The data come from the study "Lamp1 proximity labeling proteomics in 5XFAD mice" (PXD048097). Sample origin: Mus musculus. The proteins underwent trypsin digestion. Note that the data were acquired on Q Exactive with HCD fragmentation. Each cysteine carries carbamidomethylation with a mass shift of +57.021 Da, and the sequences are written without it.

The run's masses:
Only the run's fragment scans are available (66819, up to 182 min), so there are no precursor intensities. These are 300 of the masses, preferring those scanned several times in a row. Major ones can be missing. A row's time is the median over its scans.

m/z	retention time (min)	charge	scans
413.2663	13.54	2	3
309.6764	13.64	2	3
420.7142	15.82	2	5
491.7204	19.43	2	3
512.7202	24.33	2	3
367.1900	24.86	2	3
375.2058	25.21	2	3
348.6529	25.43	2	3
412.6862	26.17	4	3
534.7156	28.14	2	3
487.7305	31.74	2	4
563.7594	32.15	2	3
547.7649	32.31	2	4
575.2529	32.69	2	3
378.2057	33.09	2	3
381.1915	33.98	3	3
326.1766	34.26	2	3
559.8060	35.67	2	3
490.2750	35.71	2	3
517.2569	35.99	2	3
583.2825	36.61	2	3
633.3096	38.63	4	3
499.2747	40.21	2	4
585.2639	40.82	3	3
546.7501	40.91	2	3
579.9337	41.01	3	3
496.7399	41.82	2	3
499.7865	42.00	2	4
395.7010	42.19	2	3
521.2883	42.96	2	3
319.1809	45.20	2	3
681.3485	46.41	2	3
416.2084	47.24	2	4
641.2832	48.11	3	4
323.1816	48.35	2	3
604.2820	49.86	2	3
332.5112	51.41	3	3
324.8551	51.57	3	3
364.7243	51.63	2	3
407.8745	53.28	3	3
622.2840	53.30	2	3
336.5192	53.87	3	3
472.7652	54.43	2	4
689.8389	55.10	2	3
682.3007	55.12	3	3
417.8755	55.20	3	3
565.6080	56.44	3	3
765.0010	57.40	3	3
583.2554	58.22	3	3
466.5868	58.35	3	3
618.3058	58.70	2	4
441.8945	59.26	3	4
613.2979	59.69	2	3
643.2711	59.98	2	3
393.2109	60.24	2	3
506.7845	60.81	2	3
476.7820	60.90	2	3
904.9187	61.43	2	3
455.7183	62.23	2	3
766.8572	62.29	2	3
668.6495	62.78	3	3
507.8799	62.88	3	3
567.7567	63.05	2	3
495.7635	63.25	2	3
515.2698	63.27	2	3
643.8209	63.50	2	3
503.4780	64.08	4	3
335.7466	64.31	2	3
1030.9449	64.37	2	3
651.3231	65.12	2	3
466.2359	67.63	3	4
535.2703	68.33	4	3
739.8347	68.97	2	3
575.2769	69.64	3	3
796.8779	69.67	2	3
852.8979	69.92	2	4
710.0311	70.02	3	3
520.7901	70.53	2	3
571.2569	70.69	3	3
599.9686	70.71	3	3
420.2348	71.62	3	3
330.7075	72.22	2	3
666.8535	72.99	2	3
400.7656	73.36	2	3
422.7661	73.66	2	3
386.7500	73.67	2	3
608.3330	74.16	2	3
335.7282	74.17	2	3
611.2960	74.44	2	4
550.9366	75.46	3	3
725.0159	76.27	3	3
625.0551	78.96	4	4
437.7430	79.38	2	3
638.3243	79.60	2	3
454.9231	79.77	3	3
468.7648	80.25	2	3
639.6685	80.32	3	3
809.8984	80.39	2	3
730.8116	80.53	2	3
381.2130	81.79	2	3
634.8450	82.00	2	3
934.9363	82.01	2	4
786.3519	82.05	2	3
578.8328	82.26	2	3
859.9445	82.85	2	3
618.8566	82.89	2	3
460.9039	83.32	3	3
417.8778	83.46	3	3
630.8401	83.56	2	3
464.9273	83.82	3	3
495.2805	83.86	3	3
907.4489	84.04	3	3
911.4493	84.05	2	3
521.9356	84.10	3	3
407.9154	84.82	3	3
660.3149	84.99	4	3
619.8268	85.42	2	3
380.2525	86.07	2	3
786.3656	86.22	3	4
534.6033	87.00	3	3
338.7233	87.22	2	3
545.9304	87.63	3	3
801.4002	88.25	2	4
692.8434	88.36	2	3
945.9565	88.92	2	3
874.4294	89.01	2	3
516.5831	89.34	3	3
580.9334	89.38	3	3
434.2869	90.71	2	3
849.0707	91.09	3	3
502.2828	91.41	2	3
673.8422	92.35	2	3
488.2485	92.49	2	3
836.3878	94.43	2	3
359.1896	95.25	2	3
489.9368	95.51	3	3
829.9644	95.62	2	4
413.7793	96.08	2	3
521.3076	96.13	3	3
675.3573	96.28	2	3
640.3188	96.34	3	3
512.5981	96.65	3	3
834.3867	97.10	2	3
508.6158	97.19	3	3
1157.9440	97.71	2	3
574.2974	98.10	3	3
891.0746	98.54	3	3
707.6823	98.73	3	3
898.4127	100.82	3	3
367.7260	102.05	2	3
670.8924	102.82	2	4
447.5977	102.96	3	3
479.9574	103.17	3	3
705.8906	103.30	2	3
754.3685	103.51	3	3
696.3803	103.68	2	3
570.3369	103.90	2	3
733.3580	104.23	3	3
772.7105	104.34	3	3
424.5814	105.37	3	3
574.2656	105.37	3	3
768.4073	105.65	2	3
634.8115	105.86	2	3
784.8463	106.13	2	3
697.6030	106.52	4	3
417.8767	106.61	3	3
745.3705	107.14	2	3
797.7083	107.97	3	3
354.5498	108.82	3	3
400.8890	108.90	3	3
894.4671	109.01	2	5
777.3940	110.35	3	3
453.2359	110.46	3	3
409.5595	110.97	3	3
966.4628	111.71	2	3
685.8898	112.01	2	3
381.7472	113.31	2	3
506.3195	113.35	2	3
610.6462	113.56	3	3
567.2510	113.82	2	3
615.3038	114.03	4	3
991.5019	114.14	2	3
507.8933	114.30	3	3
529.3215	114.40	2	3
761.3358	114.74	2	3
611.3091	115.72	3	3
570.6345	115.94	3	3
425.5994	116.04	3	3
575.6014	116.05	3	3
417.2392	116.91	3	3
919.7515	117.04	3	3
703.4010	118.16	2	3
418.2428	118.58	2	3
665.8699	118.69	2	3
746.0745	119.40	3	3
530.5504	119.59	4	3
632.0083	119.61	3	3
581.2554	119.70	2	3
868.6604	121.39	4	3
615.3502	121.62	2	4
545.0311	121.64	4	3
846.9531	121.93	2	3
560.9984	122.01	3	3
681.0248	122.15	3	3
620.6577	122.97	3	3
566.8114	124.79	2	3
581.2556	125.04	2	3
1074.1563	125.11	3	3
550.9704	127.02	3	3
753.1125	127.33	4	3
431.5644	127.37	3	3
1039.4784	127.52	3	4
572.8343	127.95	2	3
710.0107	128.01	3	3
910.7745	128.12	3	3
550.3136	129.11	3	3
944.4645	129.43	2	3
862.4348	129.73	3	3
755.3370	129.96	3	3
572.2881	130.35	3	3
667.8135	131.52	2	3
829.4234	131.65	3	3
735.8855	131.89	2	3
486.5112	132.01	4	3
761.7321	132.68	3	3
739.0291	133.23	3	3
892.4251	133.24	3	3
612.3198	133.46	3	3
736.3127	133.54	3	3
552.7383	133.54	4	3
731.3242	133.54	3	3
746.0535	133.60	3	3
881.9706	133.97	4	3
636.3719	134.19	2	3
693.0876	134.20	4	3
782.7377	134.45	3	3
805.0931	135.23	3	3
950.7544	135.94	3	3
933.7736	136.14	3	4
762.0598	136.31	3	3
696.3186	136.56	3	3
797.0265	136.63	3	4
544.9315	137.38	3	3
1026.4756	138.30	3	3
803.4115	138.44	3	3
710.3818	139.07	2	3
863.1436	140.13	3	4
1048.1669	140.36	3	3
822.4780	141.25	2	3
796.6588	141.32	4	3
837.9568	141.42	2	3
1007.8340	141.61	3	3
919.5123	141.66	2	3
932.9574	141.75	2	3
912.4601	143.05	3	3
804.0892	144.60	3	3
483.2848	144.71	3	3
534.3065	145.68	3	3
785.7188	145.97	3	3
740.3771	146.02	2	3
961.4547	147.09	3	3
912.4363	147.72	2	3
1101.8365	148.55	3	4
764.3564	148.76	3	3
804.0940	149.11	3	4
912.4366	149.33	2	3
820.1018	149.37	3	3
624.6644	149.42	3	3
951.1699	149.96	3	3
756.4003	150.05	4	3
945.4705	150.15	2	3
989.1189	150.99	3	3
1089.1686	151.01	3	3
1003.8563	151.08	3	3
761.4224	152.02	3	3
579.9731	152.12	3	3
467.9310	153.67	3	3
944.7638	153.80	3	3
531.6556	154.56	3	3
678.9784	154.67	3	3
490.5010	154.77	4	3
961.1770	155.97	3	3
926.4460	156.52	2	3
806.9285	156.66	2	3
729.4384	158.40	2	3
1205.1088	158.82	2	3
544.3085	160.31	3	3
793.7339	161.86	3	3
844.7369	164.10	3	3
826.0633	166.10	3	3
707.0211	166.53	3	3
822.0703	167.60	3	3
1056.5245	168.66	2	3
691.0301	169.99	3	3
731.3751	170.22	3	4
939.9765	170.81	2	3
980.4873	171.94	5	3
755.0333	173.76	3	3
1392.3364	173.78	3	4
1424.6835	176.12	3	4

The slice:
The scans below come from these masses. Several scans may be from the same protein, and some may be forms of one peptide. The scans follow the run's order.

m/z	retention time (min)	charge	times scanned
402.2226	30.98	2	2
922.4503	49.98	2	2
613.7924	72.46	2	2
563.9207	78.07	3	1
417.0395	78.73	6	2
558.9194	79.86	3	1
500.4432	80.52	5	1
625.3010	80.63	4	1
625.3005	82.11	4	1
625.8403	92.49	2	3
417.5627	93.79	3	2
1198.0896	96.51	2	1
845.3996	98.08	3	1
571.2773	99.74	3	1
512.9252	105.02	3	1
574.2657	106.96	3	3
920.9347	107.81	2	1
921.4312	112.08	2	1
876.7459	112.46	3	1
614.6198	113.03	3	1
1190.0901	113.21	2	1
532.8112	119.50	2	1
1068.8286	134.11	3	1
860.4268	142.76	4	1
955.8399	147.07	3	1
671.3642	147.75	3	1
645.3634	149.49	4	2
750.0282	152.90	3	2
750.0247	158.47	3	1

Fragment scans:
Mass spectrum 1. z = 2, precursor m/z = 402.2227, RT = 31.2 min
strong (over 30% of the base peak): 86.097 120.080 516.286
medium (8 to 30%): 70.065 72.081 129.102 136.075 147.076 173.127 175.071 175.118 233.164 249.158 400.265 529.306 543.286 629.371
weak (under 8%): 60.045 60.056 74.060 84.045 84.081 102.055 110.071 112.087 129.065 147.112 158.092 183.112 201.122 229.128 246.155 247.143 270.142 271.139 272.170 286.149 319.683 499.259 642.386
Fragment ions: 175.118 = y1, 246.155 = y2, 516.286 = y5, 629.371 = y6, 175.071 = b2, 158.092 = y1-NH3, 229.128 = y2-NH3, 499.259 = y5-NH3, 270.142 = b3-H2O, 60.045 = a1, 147.076 = a2, 173.127 = int. SI-CO, 183.112 = int. SI-H2O, 201.122 = int. SI, 271.139 = int. NGV, 72.081 = imm(V), 86.097 = imm(L/I), 112.087 = imm(R-NH3)
Interpretation: SSINGVAR (confident, 99%)
Protein: Methylcrotonoyl-CoA carboxylase subunit alpha, mitochondrial (Mccc1, Q99MR8)

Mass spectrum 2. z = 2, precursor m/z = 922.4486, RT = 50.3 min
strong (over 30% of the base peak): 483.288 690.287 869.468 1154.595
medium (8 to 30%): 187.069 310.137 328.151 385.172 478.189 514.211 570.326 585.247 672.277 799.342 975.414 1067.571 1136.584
Fragment ions: 690.287 = y7, 975.414 = y10, 483.288 = b5, 570.326 = b6, 869.468 = b9, 1067.571 = b11, 1154.595 = b12, 672.277 = y7-H2O, 1136.584 = b12-H2O, 187.069 = int. EG, 514.211 = int. PTEGE, 585.247 = int. PTEGEA
Interpretation: KPASVSPTTPTSPTEGEAS (probable, 90%)
Protein: Cytoplasmic dynein 1 light intermediate chain 1 (Dync1li1, Q8R1Q8)

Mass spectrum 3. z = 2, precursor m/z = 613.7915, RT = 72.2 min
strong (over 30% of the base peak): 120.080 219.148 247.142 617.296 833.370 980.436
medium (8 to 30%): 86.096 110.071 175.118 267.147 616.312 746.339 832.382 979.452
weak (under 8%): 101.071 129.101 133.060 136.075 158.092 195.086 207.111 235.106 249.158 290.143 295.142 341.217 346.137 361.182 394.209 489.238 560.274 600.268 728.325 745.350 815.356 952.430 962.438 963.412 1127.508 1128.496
Fragment ions: 175.118 = y1, 290.143 = y2, 361.182 = y3, 489.238 = y4, 560.274 = y5, 617.296 = y6, 746.339 = y7, 833.370 = y8, 980.436 = y9, 1127.508 = y10, 247.142 = b2, 394.209 = b3, 158.092 = y1-NH3, 600.268 = y6-NH3, 728.325 = y7-H2O, 815.356 = y8-H2O, 963.412 = y9-NH3, 219.148 = a2, 207.111 = int. FS-CO, 235.106 = int. FS, 267.147 = int. FF-CO, 295.142 = int. FF, 101.071 = imm(Q), 120.080 = imm(F)
Interpretation: VFFSEGAQAN[Deamidated]R (confident, 99%)
Protein: Methylcrotonoyl-CoA carboxylase subunit alpha, mitochondrial (Mccc1, Q99MR8)

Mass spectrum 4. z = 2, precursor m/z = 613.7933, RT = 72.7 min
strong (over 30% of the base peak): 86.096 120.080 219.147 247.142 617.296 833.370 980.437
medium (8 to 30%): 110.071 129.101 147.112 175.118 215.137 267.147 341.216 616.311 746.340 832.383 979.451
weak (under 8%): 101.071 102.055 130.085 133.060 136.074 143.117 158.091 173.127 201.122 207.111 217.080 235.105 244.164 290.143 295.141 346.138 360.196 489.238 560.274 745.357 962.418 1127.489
The same precursor as scan 3. Recurring here: scan 3's y1, y2, y4, y5, y6, y7, y8 and y9.
Fragment ions: 175.118 = y1, 290.143 = y2, 489.238 = y4, 560.274 = y5, 617.296 = y6, 746.340 = y7, 833.370 = y8, 980.437 = y9, 247.142 = b2, 158.091 = y1-NH3, 962.418 = y9-H2O, 219.147 = a2, 207.111 = int. FS-CO, 217.080 = int. SE, 235.105 = int. FS, 267.147 = int. FF-CO, 295.141 = int. FF, 101.071 = imm(Q), 102.055 = imm(E), 120.080 = imm(F)
Interpretation: VFFSEGAQAN[Deamidated]R (possible, 55%); else VFFSEGAQ[Deamidated]ANR (possible, 45%)
The fragments leave the site open.
Protein: Methylcrotonoyl-CoA carboxylase subunit alpha, mitochondrial (Mccc1, Q99MR8)

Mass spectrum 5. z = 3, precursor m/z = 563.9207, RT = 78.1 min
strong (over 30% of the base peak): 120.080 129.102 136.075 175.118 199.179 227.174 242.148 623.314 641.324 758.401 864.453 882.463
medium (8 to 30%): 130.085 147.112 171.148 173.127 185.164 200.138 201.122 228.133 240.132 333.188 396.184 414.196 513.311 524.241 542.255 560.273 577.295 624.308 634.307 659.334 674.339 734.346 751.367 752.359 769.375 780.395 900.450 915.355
Fragment ions: 175.118 = y1, 333.188 = y5++, 780.395 = y6, 634.307 = y10++, 120.080 = imm(F), 136.075 = imm(Y)
Interpretation: DGSYDMQIDNK[Methyl]SFR (unlikely, 35%)
Protein: Methylcrotonoyl-CoA carboxylase subunit alpha, mitochondrial (Mccc1, Q99MR8), if the peptide is right

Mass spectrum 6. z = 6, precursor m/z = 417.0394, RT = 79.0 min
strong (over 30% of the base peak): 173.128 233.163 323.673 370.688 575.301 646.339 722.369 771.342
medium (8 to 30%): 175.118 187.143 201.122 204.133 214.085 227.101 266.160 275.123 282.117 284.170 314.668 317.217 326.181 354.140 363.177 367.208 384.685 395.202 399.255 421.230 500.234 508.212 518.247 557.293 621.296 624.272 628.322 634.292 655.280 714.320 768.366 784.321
Fragment ions: 284.170 = y2, 421.230 = y3, 646.339 = y5, 323.673 = y5++, 201.122 = b2, 395.202 = b4, 621.296 = b6, 768.366 = b7, 384.685 = b7++, 266.160 = y2-H2O, 173.128 = a2, 367.208 = a4, 282.117 = int. SGH, 354.140 = int. HTD, 363.177 = int. PQH, 500.234 = int. PQHH
Interpretation: LSGHPEFEAGNVHTDFIPQHHK (probable, 90%)
Protein: Methylcrotonoyl-CoA carboxylase subunit alpha, mitochondrial (Mccc1, Q99MR8)

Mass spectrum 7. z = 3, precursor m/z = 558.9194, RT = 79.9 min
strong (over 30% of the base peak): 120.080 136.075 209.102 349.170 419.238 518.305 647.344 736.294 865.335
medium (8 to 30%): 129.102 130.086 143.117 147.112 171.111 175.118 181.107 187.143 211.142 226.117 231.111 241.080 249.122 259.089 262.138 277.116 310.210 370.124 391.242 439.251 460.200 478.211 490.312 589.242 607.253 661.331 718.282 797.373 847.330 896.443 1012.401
Fragment ions: none
Interpretation: no peptide assigned

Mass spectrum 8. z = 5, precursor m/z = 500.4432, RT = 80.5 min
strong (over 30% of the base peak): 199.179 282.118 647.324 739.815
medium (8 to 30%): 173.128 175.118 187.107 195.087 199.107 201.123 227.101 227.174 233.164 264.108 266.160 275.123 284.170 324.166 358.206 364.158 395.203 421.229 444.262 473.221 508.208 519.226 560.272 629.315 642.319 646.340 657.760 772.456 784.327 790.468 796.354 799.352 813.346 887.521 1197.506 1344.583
Against scan 6, this peptide measures about 0.99 Da heavier. Recurring here: scan 6's b2, b4, y2 and y3. Shifted by that mass, divided by the ion's charge: scan 6's y5 to 647.324, y5++ to 324.166.
Fragment ions: 284.170 = y2, 421.229 = y3, 647.324 = y5, 324.166 = y5++, 201.123 = b2, 395.203 = b4, 796.354 = b15++, 266.160 = y2-H2O, 173.128 = a2, 264.108 = int. SGH-H2O, 282.118 = int. SGH, 364.158 = int. HPE
Interpretation: LSGHPEFEAGNVHTDFIPQ[Deamidated]HHK (probable, 85%)
Protein: Methylcrotonoyl-CoA carboxylase subunit alpha, mitochondrial (Mccc1, Q99MR8)

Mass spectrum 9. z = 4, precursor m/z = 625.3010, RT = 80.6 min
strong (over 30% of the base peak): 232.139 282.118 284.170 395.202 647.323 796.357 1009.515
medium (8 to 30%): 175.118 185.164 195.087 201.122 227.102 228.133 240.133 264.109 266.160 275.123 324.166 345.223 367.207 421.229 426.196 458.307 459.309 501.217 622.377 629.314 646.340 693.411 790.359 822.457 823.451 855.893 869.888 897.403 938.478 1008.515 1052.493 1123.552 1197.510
The same neutral mass as scan 8, at another charge and at about the same time. Shared peaks include that scan's b2, b4, b15++, y2, y3, y5 and y5++.
Fragment ions: 284.170 = y2, 421.229 = y3, 647.323 = y5, 324.166 = y5++, 1123.552 = y9, 1052.493 = y18++, 201.122 = b2, 395.202 = b4, 897.403 = b8, 796.357 = b15++, 869.888 = b16++, 266.160 = y2-H2O, 240.133 = b3-H2O, 367.207 = a4, 264.109 = int. SGH-H2O, 282.118 = int. SGH, 501.217 = int. PQ[Deamidated]HH
Interpretation: LSGHPEFEAGNVHTDFIPQ[Deamidated]HHK (probable, 90%)
Protein: Methylcrotonoyl-CoA carboxylase subunit alpha, mitochondrial (Mccc1, Q99MR8)

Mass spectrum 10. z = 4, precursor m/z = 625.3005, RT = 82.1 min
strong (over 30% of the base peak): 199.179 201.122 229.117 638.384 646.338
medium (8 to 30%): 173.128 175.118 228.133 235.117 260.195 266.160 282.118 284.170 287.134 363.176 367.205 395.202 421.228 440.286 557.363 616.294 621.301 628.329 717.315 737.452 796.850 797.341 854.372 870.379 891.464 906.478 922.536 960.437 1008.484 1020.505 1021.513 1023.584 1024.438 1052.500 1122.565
The same precursor as scan 9. A modification may sit on another residue here, which would move the fragments between the two sites. The peaks in common include that scan's b2, b4, y2, y3 and y18++.
Fragment ions: 284.170 = y2, 421.228 = y3, 646.338 = y5, 906.478 = y7, 1021.513 = y8, 1122.565 = y9, 1052.500 = y18++, 201.122 = b2, 395.202 = b4, 621.301 = b6, 796.850 = b15++, 870.379 = b16++, 266.160 = y2-H2O, 173.128 = a2, 367.205 = a4, 235.117 = int. HP, 282.118 = int. SGH, 363.176 = int. PQH
Interpretation: LSGHPEFEAGN[Deamidated]VHTDFIPQHHK (likely, 80%)
Protein: Methylcrotonoyl-CoA carboxylase subunit alpha, mitochondrial (Mccc1, Q99MR8), if the peptide is right

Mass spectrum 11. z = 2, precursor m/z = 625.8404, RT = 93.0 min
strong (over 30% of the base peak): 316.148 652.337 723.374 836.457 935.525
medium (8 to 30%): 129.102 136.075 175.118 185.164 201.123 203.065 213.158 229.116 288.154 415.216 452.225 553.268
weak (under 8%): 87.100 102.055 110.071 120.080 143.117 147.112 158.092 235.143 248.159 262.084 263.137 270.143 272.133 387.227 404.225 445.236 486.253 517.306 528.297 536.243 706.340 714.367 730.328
Fragment ions: 175.118 = y1, 452.225 = y3, 553.268 = y4, 652.337 = y5, 723.374 = y6, 836.457 = y7, 935.525 = y8, 203.065 = b2, 316.148 = b3, 415.216 = b4, 528.297 = b5, 158.092 = y1-NH3, 272.133 = y2-NH3, 536.243 = y4-NH3, 288.154 = a3, 185.164 = int. IV-CO, 201.123 = int. VT, 213.158 = int. IV, 229.116 = int. DI, 136.075 = imm(Y)
Interpretation: SDIVIAVTYNR (confident, 99%)
Protein: Methylcrotonoyl-CoA carboxylase subunit alpha, mitochondrial (Mccc1, Q99MR8)

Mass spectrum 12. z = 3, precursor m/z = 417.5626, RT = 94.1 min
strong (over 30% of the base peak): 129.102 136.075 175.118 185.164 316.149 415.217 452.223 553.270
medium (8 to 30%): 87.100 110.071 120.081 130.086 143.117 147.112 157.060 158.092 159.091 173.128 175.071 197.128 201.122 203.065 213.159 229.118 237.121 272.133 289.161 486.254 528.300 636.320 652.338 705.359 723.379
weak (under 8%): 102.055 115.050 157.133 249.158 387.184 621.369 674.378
The same neutral mass as scan 11, at another charge. The peaks in common include that scan's b3, b4, b5, y1, y3, y4, y5 and y6.
Fragment ions: 175.118 = y1, 289.161 = y2, 452.223 = y3, 553.270 = y4, 652.338 = y5, 723.379 = y6, 203.065 = b2, 316.149 = b3, 415.217 = b4, 528.300 = b5, 158.092 = y1-NH3, 272.133 = y2-NH3, 705.359 = y6-H2O, 175.071 = a2, 173.128 = int. VT-CO, 185.164 = int. IV-CO, 201.122 = int. VT, 213.159 = int. IV, 229.118 = int. DI, 136.075 = imm(Y)
Interpretation: SDIVIAVTYNR (confident, 99%)
Protein: Methylcrotonoyl-CoA carboxylase subunit alpha, mitochondrial (Mccc1, Q99MR8)

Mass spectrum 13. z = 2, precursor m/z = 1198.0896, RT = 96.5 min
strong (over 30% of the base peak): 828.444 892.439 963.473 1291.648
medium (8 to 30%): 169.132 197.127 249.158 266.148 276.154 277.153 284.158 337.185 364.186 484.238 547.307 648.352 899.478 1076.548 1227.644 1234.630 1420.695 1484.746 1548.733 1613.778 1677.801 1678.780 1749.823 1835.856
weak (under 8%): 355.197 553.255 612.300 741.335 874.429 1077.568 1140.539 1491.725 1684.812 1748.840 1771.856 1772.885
Fragment ions: 276.154 = y2, 547.307 = y5, 648.352 = y6, 892.439 = y8, 963.473 = y9, 1076.548 = y10, 1234.630 = y12, 1291.648 = y13, 1420.695 = y14, 1491.725 = y15, 1548.733 = y16, 1677.801 = y17, 1748.840 = y18, 1835.856 = y19, 277.153 = b2, 364.186 = b3, 828.444 = y8-CH4SO, 874.429 = y8-H2O, 899.478 = y9-CH4SO, 1227.644 = y13-CH4SO, 1484.746 = y16-CH4SO, 1771.856 = y19-CH4SO, 249.158 = a2, 169.132 = int. PV-CO, 197.127 = int. PV, 266.148 = int. SPV-H2O, 284.158 = int. SPV, 355.197 = int. PVSA, 484.238 = int. PVSAE
Interpretation: YLSPVSAEGAQ[Deamidated]GGTIAPM[Oxidation]TGTIEK (probable, 95%)
Protein: Methylcrotonoyl-CoA carboxylase subunit alpha, mitochondrial (Mccc1, Q99MR8)

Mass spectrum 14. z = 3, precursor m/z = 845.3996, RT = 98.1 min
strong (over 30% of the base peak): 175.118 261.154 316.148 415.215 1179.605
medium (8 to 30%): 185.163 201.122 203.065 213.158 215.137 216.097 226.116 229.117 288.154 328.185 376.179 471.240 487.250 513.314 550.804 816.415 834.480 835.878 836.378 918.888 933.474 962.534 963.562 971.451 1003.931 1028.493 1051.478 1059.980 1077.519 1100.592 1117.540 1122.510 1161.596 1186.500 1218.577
Fragment ions: 261.154 = y2, 376.179 = y3, 1186.500 = y10, 918.888 = y15++, 1003.931 = y17++, 203.065 = b2, 316.148 = b3, 415.215 = b4, 1051.478 = y18-H2O++, 288.154 = a3, 185.163 = int. IV-CO, 201.122 = int. VT, 213.158 = int. IV, 229.117 = int. DI, 328.185 = int. DIV
Interpretation: SDIVIAVTYN[Deamidated]RDGSYDM[Oxidation]QIDNK (possible, 45%); else SDIVIAVTYNRDGSYDM[Oxidation]QIDNK selected as M+1 (possible, 40%)
Either deamidation, or the instrument picked a heavier isotope.
Protein: Methylcrotonoyl-CoA carboxylase subunit alpha, mitochondrial (Mccc1, Q99MR8)

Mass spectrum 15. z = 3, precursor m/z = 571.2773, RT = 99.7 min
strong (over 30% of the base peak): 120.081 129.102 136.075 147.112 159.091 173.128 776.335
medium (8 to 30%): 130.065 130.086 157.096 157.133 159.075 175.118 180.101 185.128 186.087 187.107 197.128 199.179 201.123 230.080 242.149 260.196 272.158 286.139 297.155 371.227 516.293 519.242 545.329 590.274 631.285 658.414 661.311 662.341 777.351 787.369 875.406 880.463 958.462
Fragment ions: 147.112 = y1, 519.242 = y4, 590.274 = y5, 661.311 = y6, 776.335 = y7, 875.406 = y8, 157.096 = b2, 130.086 = y1-NH3, 297.155 = b4-H2O, 129.102 = a2, 272.158 = int. SAI, 286.139 = int. VDA, 371.227 = int. VSAI, 136.075 = imm(Y)
Interpretation: GVSAIVYM[Oxidation]VDAADQEK (probable, 90%)
Protein: ADP-ribosylation factor-like protein 8A (Arl8a, Q8VEH3)

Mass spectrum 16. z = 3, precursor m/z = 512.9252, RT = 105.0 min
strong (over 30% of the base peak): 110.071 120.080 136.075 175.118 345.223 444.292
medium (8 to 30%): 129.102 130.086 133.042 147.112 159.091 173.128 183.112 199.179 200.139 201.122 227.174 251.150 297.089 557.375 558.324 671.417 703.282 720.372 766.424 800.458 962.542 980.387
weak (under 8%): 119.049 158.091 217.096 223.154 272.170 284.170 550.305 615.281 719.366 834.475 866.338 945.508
Fragment ions: none
Interpretation: not identified

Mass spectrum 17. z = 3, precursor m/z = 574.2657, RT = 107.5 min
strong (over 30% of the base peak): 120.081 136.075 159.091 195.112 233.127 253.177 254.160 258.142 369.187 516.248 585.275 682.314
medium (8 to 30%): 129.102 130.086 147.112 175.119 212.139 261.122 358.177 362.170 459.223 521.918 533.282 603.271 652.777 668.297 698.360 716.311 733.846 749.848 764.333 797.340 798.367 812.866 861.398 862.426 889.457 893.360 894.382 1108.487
Fragment ions: none
Interpretation: none found

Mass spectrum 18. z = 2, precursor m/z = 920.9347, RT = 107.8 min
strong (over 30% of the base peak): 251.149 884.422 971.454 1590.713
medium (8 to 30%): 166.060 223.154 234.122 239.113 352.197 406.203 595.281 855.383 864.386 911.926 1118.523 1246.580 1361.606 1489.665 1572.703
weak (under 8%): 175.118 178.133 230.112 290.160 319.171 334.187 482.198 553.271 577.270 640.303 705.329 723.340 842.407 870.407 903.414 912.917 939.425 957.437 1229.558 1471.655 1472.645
Fragment ions: 175.118 = y1, 319.171 = y3, 406.203 = y4, 553.271 = y5, 640.303 = y6, 884.422 = y8, 971.454 = y9, 1118.523 = y10, 1246.580 = y11, 1361.606 = y12, 1489.665 = y13, 1590.713 = y14, 864.386 = y15++, 251.149 = b2, 352.197 = b3, 595.281 = b5, 723.340 = b6, 870.407 = b7, 957.437 = b8, 1229.558 = y11-NH3, 1471.655 = y13-H2O, 1472.645 = y13-NH3, 1572.703 = y14-H2O, 855.383 = y15-H2O++, 334.187 = b3-H2O, 577.270 = b5-H2O, 705.329 = b6-H2O, 939.425 = b8-H2O, 223.154 = a2, 842.407 = a7, 911.926 = prec-H2O++, 230.112 = int. TQ, 239.113 = int. HT, 482.198 = int. HTQD
Interpretation: LHTQDQFSPFSFSSGR (confident, 99%)
Protein: Methylcrotonoyl-CoA carboxylase subunit alpha, mitochondrial (Mccc1, Q99MR8)

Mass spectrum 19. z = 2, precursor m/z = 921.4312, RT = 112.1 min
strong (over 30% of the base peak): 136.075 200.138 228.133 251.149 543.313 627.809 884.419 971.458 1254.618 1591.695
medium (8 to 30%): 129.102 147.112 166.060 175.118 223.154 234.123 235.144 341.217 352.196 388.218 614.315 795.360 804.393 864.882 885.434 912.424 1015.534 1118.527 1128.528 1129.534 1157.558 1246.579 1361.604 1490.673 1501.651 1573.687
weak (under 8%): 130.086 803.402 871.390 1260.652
Compared with scan 18, the neutral mass is about 0.99 Da heavier. The peaks in common include that scan's b2, b3, y1, y8, y9, y10, y11 and y12. Shifted by that mass, divided by the ion's charge: scan 18's b7 to 871.390, y14 to 1591.695, y15++ to 864.882.
Fragment ions: 175.118 = y1, 884.419 = y8, 971.458 = y9, 1118.527 = y10, 1246.579 = y11, 1361.604 = y12, 1591.695 = y14, 864.882 = y15++, 251.149 = b2, 352.196 = b3, 871.390 = b7, 1573.687 = y14-H2O, 223.154 = a2, 912.424 = prec-H2O++
Interpretation: LHTQ[Deamidated]DQFSPFSFSSGR (confident, 99%)
Protein: Methylcrotonoyl-CoA carboxylase subunit alpha, mitochondrial (Mccc1, Q99MR8)

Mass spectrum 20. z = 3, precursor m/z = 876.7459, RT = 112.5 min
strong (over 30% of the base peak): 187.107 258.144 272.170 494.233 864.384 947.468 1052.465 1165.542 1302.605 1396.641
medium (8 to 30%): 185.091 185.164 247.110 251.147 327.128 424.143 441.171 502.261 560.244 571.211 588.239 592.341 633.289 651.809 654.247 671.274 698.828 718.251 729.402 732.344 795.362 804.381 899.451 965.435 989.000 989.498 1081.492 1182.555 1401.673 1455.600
Fragment ions: 494.233 = y4, 864.384 = y8, 965.435 = y9, 1052.465 = y10, 1165.542 = y11, 1302.605 = y12, 651.809 = y12++, 1401.673 = y13, 947.468 = y19++, 327.128 = b3, 441.171 = b4, 588.239 = b5, 732.344 = b14++, 424.143 = b4-NH3, 571.211 = b5-NH3, 671.274 = b6-CH4SO, 718.251 = b6-NH3, 185.091 = a2, 560.244 = a5, 251.147 = int. HL
Interpretation: PDNNFM[Oxidation]PGAGPLVHLSTPSADMSTR (probable, 90%)
Protein: Methylcrotonoyl-CoA carboxylase subunit alpha, mitochondrial (Mccc1, Q99MR8)

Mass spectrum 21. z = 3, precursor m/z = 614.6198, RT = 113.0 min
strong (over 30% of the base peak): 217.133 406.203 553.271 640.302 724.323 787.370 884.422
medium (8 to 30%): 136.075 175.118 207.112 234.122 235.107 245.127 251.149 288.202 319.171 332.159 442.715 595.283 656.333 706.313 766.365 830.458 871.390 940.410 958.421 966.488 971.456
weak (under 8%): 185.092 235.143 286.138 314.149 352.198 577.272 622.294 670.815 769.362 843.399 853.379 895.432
Same neutral mass as scan 19, at another charge. A modification may sit on another residue here, which would move the fragments between the two sites. Shared peaks include that scan's b2, b3, b7, y1, y8 and y9.
Fragment ions: 175.118 = y1, 319.171 = y3, 406.203 = y4, 553.271 = y5, 640.302 = y6, 787.370 = y7, 884.422 = y8, 442.715 = y8++, 971.456 = y9, 251.149 = b2, 352.198 = b3, 595.283 = b5, 724.323 = b6, 871.390 = b7, 958.421 = b8, 622.294 = y6-H2O, 769.362 = y7-H2O, 577.272 = b5-H2O, 706.313 = b6-H2O, 853.379 = b7-H2O, 940.410 = b8-H2O, 843.399 = a7, 185.092 = int. SP, 207.112 = int. FS-CO, 217.133 = int. PF-CO, 235.107 = int. FS, 245.127 = int. PF, 314.149 = int. FSP-H2O, 332.159 = int. FSP
Interpretation: LHTQDQ[Deamidated]FSPFSFSSGR (probable, 95%)
Protein: Methylcrotonoyl-CoA carboxylase subunit alpha, mitochondrial (Mccc1, Q99MR8)

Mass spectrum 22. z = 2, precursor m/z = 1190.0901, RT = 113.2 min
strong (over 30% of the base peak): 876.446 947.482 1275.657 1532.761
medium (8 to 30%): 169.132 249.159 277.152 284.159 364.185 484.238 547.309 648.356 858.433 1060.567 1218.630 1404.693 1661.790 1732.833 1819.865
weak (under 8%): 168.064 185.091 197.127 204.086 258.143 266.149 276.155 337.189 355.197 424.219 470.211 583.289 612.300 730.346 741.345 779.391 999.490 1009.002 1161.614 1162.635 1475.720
Relative to scan 13, this peptide measures about 16.00 Da lighter. Shared peaks include that scan's b2, b3, y2, y5 and y6. Shifted by that mass: that scan's y8 to 876.446, y9 to 947.482, y10 to 1060.567, y12 to 1218.630, y13 to 1275.657.
Fragment ions: 276.155 = y2, 547.309 = y5, 648.356 = y6, 779.391 = y7, 876.446 = y8, 947.482 = y9, 1060.567 = y10, 1161.614 = y11, 1218.630 = y12, 1275.657 = y13, 1404.693 = y14, 1475.720 = y15, 1532.761 = y16, 1661.790 = y17, 1732.833 = y18, 1819.865 = y19, 277.152 = b2, 364.185 = b3, 258.143 = y2-H2O, 858.433 = y8-H2O, 999.490 = y21-H2O++, 249.159 = a2, 169.132 = int. PV-CO, 185.091 = int. SP, 197.127 = int. PV, 266.149 = int. SPV-H2O, 284.159 = int. SPV, 355.197 = int. PVSA, 484.238 = int. PVSAE
Interpretation: YLSPVSAEGAQ[Deamidated]GGTIAPMTGTIEK (confident, 99%)
Protein: Methylcrotonoyl-CoA carboxylase subunit alpha, mitochondrial (Mccc1, Q99MR8)

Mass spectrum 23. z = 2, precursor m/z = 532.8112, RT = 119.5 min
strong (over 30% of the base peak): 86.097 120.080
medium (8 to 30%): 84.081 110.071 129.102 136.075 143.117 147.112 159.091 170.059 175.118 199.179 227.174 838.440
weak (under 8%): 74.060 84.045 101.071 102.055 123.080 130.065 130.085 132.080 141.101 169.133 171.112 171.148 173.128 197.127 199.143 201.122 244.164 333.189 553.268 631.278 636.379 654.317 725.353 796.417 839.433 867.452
Fragment ions: 147.112 = y1, 333.189 = y2, 553.268 = y4, 654.317 = y5, 725.353 = y6, 838.440 = y7, 227.174 = b2, 129.102 = y1-H2O, 130.085 = y1-NH3, 199.179 = a2, 74.060 = imm(T), 84.081 = imm(K-NH3), 86.097 = imm(L/I), 136.075 = imm(Y), 159.091 = imm(W)
Interpretation: LLLATGYWK (confident, 99%)
Protein: Tubulin--tyrosine ligase (Ttl, P38585)

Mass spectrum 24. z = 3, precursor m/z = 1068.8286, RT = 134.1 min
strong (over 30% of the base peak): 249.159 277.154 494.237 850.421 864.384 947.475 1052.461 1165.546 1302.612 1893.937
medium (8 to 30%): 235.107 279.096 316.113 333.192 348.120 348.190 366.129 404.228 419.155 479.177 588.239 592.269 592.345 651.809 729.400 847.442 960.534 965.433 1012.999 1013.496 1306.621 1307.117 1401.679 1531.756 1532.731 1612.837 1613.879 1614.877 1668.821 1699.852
Fragment ions: 494.237 = y4, 864.384 = y8, 965.433 = y9, 1052.461 = y10, 1165.546 = y11, 1302.612 = y12, 651.809 = y12++, 1401.679 = y13, 1668.821 = y16, 1893.937 = y19, 947.475 = y19++, 1012.999 = y20++, 1306.621 = y25++, 277.154 = b2, 348.190 = b3, 592.269 = b5, 249.159 = a2, 235.107 = int. YA, 316.113 = int. AED, 479.177 = int. YAED, 588.239 = int. PDNNF, 1013.496 = y20++ iso1, 1307.117 = y25++ iso1
Interpretation: IYAEDPDNNFMPGAGPLVHLSTPSADMSTR selected as M+1 (possible, 60%); else IYAEDPDN[Deamidated]NFMPGAGPLVHLSTPSADMSTR (unlikely, 15%); else IYAEDPDNN[Deamidated]FMPGAGPLVHLSTPSADMSTR (unlikely, 10%)
Protein: Methylcrotonoyl-CoA carboxylase subunit alpha, mitochondrial (Mccc1, Q99MR8)

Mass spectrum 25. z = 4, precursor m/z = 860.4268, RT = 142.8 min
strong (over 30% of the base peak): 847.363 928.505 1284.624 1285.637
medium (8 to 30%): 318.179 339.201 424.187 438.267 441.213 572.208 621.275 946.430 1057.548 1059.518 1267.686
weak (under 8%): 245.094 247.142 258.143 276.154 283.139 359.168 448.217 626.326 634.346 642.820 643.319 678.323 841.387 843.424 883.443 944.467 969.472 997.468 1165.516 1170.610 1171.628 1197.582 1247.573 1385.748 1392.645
Fragment ions: 276.154 = y2, 621.275 = y5, 847.363 = y7, 424.187 = y7++, 946.430 = y8, 1059.518 = y9, 1284.624 = y11, 642.820 = y11++, 1197.582 = y21++, 448.217 = b5, 258.143 = y2-H2O, 283.139 = b4-H2O, 678.323 = b7-H2O, 841.387 = b8-H2O, 245.094 = int. PM[Oxidation], 339.201 = int. PQL, 438.267 = int. VPQL, 441.213 = int. PM[Oxidation]PV, 643.319 = y11++ iso1, 1285.637 = y11 iso1
Interpretation: AASAFFTYVSLNQEGKPM[Oxidation]PVPQLVPETEDEK (probable, 90%)
Protein: Cytosolic acyl coenzyme A thioester hydrolase (Acot7, Q91V12)

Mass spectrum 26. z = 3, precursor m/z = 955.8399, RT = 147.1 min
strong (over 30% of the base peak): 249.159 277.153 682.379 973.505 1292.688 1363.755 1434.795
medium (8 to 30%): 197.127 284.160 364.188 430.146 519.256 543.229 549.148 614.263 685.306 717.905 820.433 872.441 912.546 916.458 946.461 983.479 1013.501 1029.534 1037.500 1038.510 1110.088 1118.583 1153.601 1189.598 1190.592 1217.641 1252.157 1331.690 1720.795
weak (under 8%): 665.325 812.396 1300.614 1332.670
Fragment ions: 197.127 = y3++, 1363.755 = y12, 682.379 = y12++, 1434.795 = y13, 717.905 = y13++, 1110.088 = y22++, 1153.601 = y23++, 277.153 = b2, 364.188 = b3, 1300.614 = b14-H2O, 249.159 = a2, 284.160 = int. SPV
Interpretation: YLSPVSAEGAQGGTIAPMTGTIEK[Methyl]VFVK (unlikely, 30%); else YLSPVSAEGAQGGTIAPMTGTIE[Methyl]KVFVK (unlikely, 5%)
The fragments leave the site open.
Protein: Methylcrotonoyl-CoA carboxylase subunit alpha, mitochondrial (Mccc1, Q99MR8), if the peptide is right

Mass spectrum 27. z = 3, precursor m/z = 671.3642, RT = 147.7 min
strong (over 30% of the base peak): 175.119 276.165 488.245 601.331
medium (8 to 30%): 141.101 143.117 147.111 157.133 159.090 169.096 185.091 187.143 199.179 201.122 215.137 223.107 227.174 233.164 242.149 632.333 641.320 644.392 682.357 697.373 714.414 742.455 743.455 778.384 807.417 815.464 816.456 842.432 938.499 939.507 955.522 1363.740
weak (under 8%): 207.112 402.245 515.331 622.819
Fragment ions: 175.119 = y1, 276.165 = y2, 488.245 = y4, 601.331 = y5, 714.414 = y6, 815.464 = y7, 697.373 = b6, 938.499 = b9, 807.417 = b8-H2O, 187.143 = int. TL-CO, 199.179 = int. LL-CO, 215.137 = int. TL, 227.174 = int. LL, 242.149 = int. LGA
Interpretation: EGFLHLGALGTTTLLPDTR (probable, 90%)
Protein: Polypeptide N-acetylgalactosaminyltransferase 17 (Galnt17, Q7TT15)

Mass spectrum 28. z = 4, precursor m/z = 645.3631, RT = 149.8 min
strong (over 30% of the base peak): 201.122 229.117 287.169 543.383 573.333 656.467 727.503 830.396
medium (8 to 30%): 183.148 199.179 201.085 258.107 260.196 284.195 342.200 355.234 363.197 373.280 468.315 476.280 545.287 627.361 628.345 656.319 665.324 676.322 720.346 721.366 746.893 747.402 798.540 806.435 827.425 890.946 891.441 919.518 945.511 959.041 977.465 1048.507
Fragment ions: 260.196 = y2, 373.280 = y3, 543.383 = y5, 656.467 = y6, 727.503 = y7, 798.540 = y8, 229.117 = b2, 342.200 = b3, 746.893 = b14++, 890.946 = b16++, 201.122 = a2, 284.195 = int. LGL, 355.234 = int. ALGL, 891.441 = b16++ iso1
Interpretation: DLLPSHSTIAK[Methyl]ESVCQAALGLILK (unlikely, 30%); else DLLPSHSTIAKE[Methyl]SVCQAALGLILK (unlikely, 5%)
The fragments leave the site open.
Protein: Methylcrotonoyl-CoA carboxylase subunit alpha, mitochondrial (Mccc1, Q99MR8), if the peptide is right

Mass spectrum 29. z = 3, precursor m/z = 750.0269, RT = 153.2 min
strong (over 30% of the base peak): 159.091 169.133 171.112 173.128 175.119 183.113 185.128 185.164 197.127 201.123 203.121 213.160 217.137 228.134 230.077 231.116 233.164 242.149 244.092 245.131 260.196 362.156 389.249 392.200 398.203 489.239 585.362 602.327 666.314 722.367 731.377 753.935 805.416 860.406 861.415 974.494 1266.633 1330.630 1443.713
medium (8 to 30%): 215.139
Fragment ions: 260.196 = y2, 1330.630 = y9, 1443.713 = y10, 244.092 = b3, 1266.633 = y9-CH4SO
Interpretation: AGDSLMVMIAMK[Biotin]M[Oxidation]EHTIK (unlikely, 25%); else AGDSLMVMIAM[Oxidation]K[Biotin]MEHTIK (unlikely, 10%)
The fragments leave the site open.
Protein: Methylcrotonoyl-CoA carboxylase subunit alpha, mitochondrial (Mccc1, Q99MR8), if the peptide is right

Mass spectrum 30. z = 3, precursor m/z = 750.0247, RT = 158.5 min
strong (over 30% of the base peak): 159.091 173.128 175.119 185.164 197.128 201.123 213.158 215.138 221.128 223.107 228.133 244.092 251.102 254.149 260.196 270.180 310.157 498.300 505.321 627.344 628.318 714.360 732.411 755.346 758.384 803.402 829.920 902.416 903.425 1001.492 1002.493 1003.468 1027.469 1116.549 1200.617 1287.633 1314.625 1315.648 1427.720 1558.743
Fragment ions: 260.196 = y2, 498.300 = y4, 627.344 = y5, 758.384 = y6, 1314.625 = y9, 1427.720 = y10, 714.360 = y10++, 1558.743 = y11, 244.092 = b3
Interpretation: AGDSLM[Oxidation]VMIAMK[Biotin]MEHTIK (unlikely, 35%)
Protein: Methylcrotonoyl-CoA carboxylase subunit alpha, mitochondrial (Mccc1, Q99MR8), if the peptide is right

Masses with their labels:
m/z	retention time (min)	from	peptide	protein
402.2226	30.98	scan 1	SSINGVAR	Mccc1
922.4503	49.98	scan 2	KPASVSPTTPTSPTEGEAS	Dync1li1
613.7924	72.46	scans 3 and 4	VFFSEGAQAN[Deamidated]R	Mccc1
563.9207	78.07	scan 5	DGSYDMQIDNK[Methyl]SFR (only a guess)	Mccc1, if the peptide is right
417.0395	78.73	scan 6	LSGHPEFEAGNVHTDFIPQHHK	Mccc1
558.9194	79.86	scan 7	no label	-
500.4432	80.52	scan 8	LSGHPEFEAGNVHTDFIPQ[Deamidated]HHK	Mccc1
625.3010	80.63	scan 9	LSGHPEFEAGNVHTDFIPQ[Deamidated]HHK	Mccc1
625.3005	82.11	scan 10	LSGHPEFEAGN[Deamidated]VHTDFIPQHHK (uncertain)	Mccc1, if the peptide is right
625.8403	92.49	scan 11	SDIVIAVTYNR	Mccc1
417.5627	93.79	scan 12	SDIVIAVTYNR	Mccc1
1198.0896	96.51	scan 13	YLSPVSAEGAQ[Deamidated]GGTIAPM[Oxidation]TGTIEK	Mccc1
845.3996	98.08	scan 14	SDIVIAVTYN[Deamidated]RDGSYDM[Oxidation]QIDNK (uncertain)	Mccc1
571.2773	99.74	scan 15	GVSAIVYM[Oxidation]VDAADQEK	Arl8a
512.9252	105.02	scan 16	no label	-
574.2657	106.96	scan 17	no label	-
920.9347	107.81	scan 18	LHTQDQFSPFSFSSGR	Mccc1
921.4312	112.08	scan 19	LHTQ[Deamidated]DQFSPFSFSSGR	Mccc1
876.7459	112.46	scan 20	PDNNFM[Oxidation]PGAGPLVHLSTPSADMSTR	Mccc1
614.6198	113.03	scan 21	LHTQDQ[Deamidated]FSPFSFSSGR	Mccc1
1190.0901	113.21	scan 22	YLSPVSAEGAQ[Deamidated]GGTIAPMTGTIEK	Mccc1
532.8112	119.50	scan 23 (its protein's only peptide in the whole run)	LLLATGYWK	Ttl (rests on one peptide)
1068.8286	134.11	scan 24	IYAEDPDNNFMPGAGPLVHLSTPSADMSTR selected as M+1 (modification uncertain)	Mccc1
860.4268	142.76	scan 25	AASAFFTYVSLNQEGKPM[Oxidation]PVPQLVPETEDEK	Acot7
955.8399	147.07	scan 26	YLSPVSAEGAQGGTIAPMTGTIEK[Methyl]VFVK (only a guess)	Mccc1, if the peptide is right
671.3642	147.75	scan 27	EGFLHLGALGTTTLLPDTR	Galnt17
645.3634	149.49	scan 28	DLLPSHSTIAK[Methyl]ESVCQAALGLILK (only a guess)	Mccc1, if the peptide is right
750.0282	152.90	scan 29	AGDSLMVMIAMK[Biotin]M[Oxidation]EHTIK (only a guess)	Mccc1, if the peptide is right
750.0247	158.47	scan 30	AGDSLM[Oxidation]VMIAMK[Biotin]MEHTIK (only a guess)	Mccc1, if the peptide is right

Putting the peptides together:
- Scans 1, 3, 4, 6, 8, 9, 11, 12, 13, 14, 18, 19, 20, 21, 22 and 24: 9 peptides of Methylcrotonoyl-CoA carboxylase subunit alpha, mitochondrial (Mccc1, Q99MR8). These scans cover residues 382-411, 469-490, 524-539, 556-577, 596-603, 632-655 and 693-703 of its 717 residues. Scans 5, 10, 26, 28, 29 and 30 may belong here too.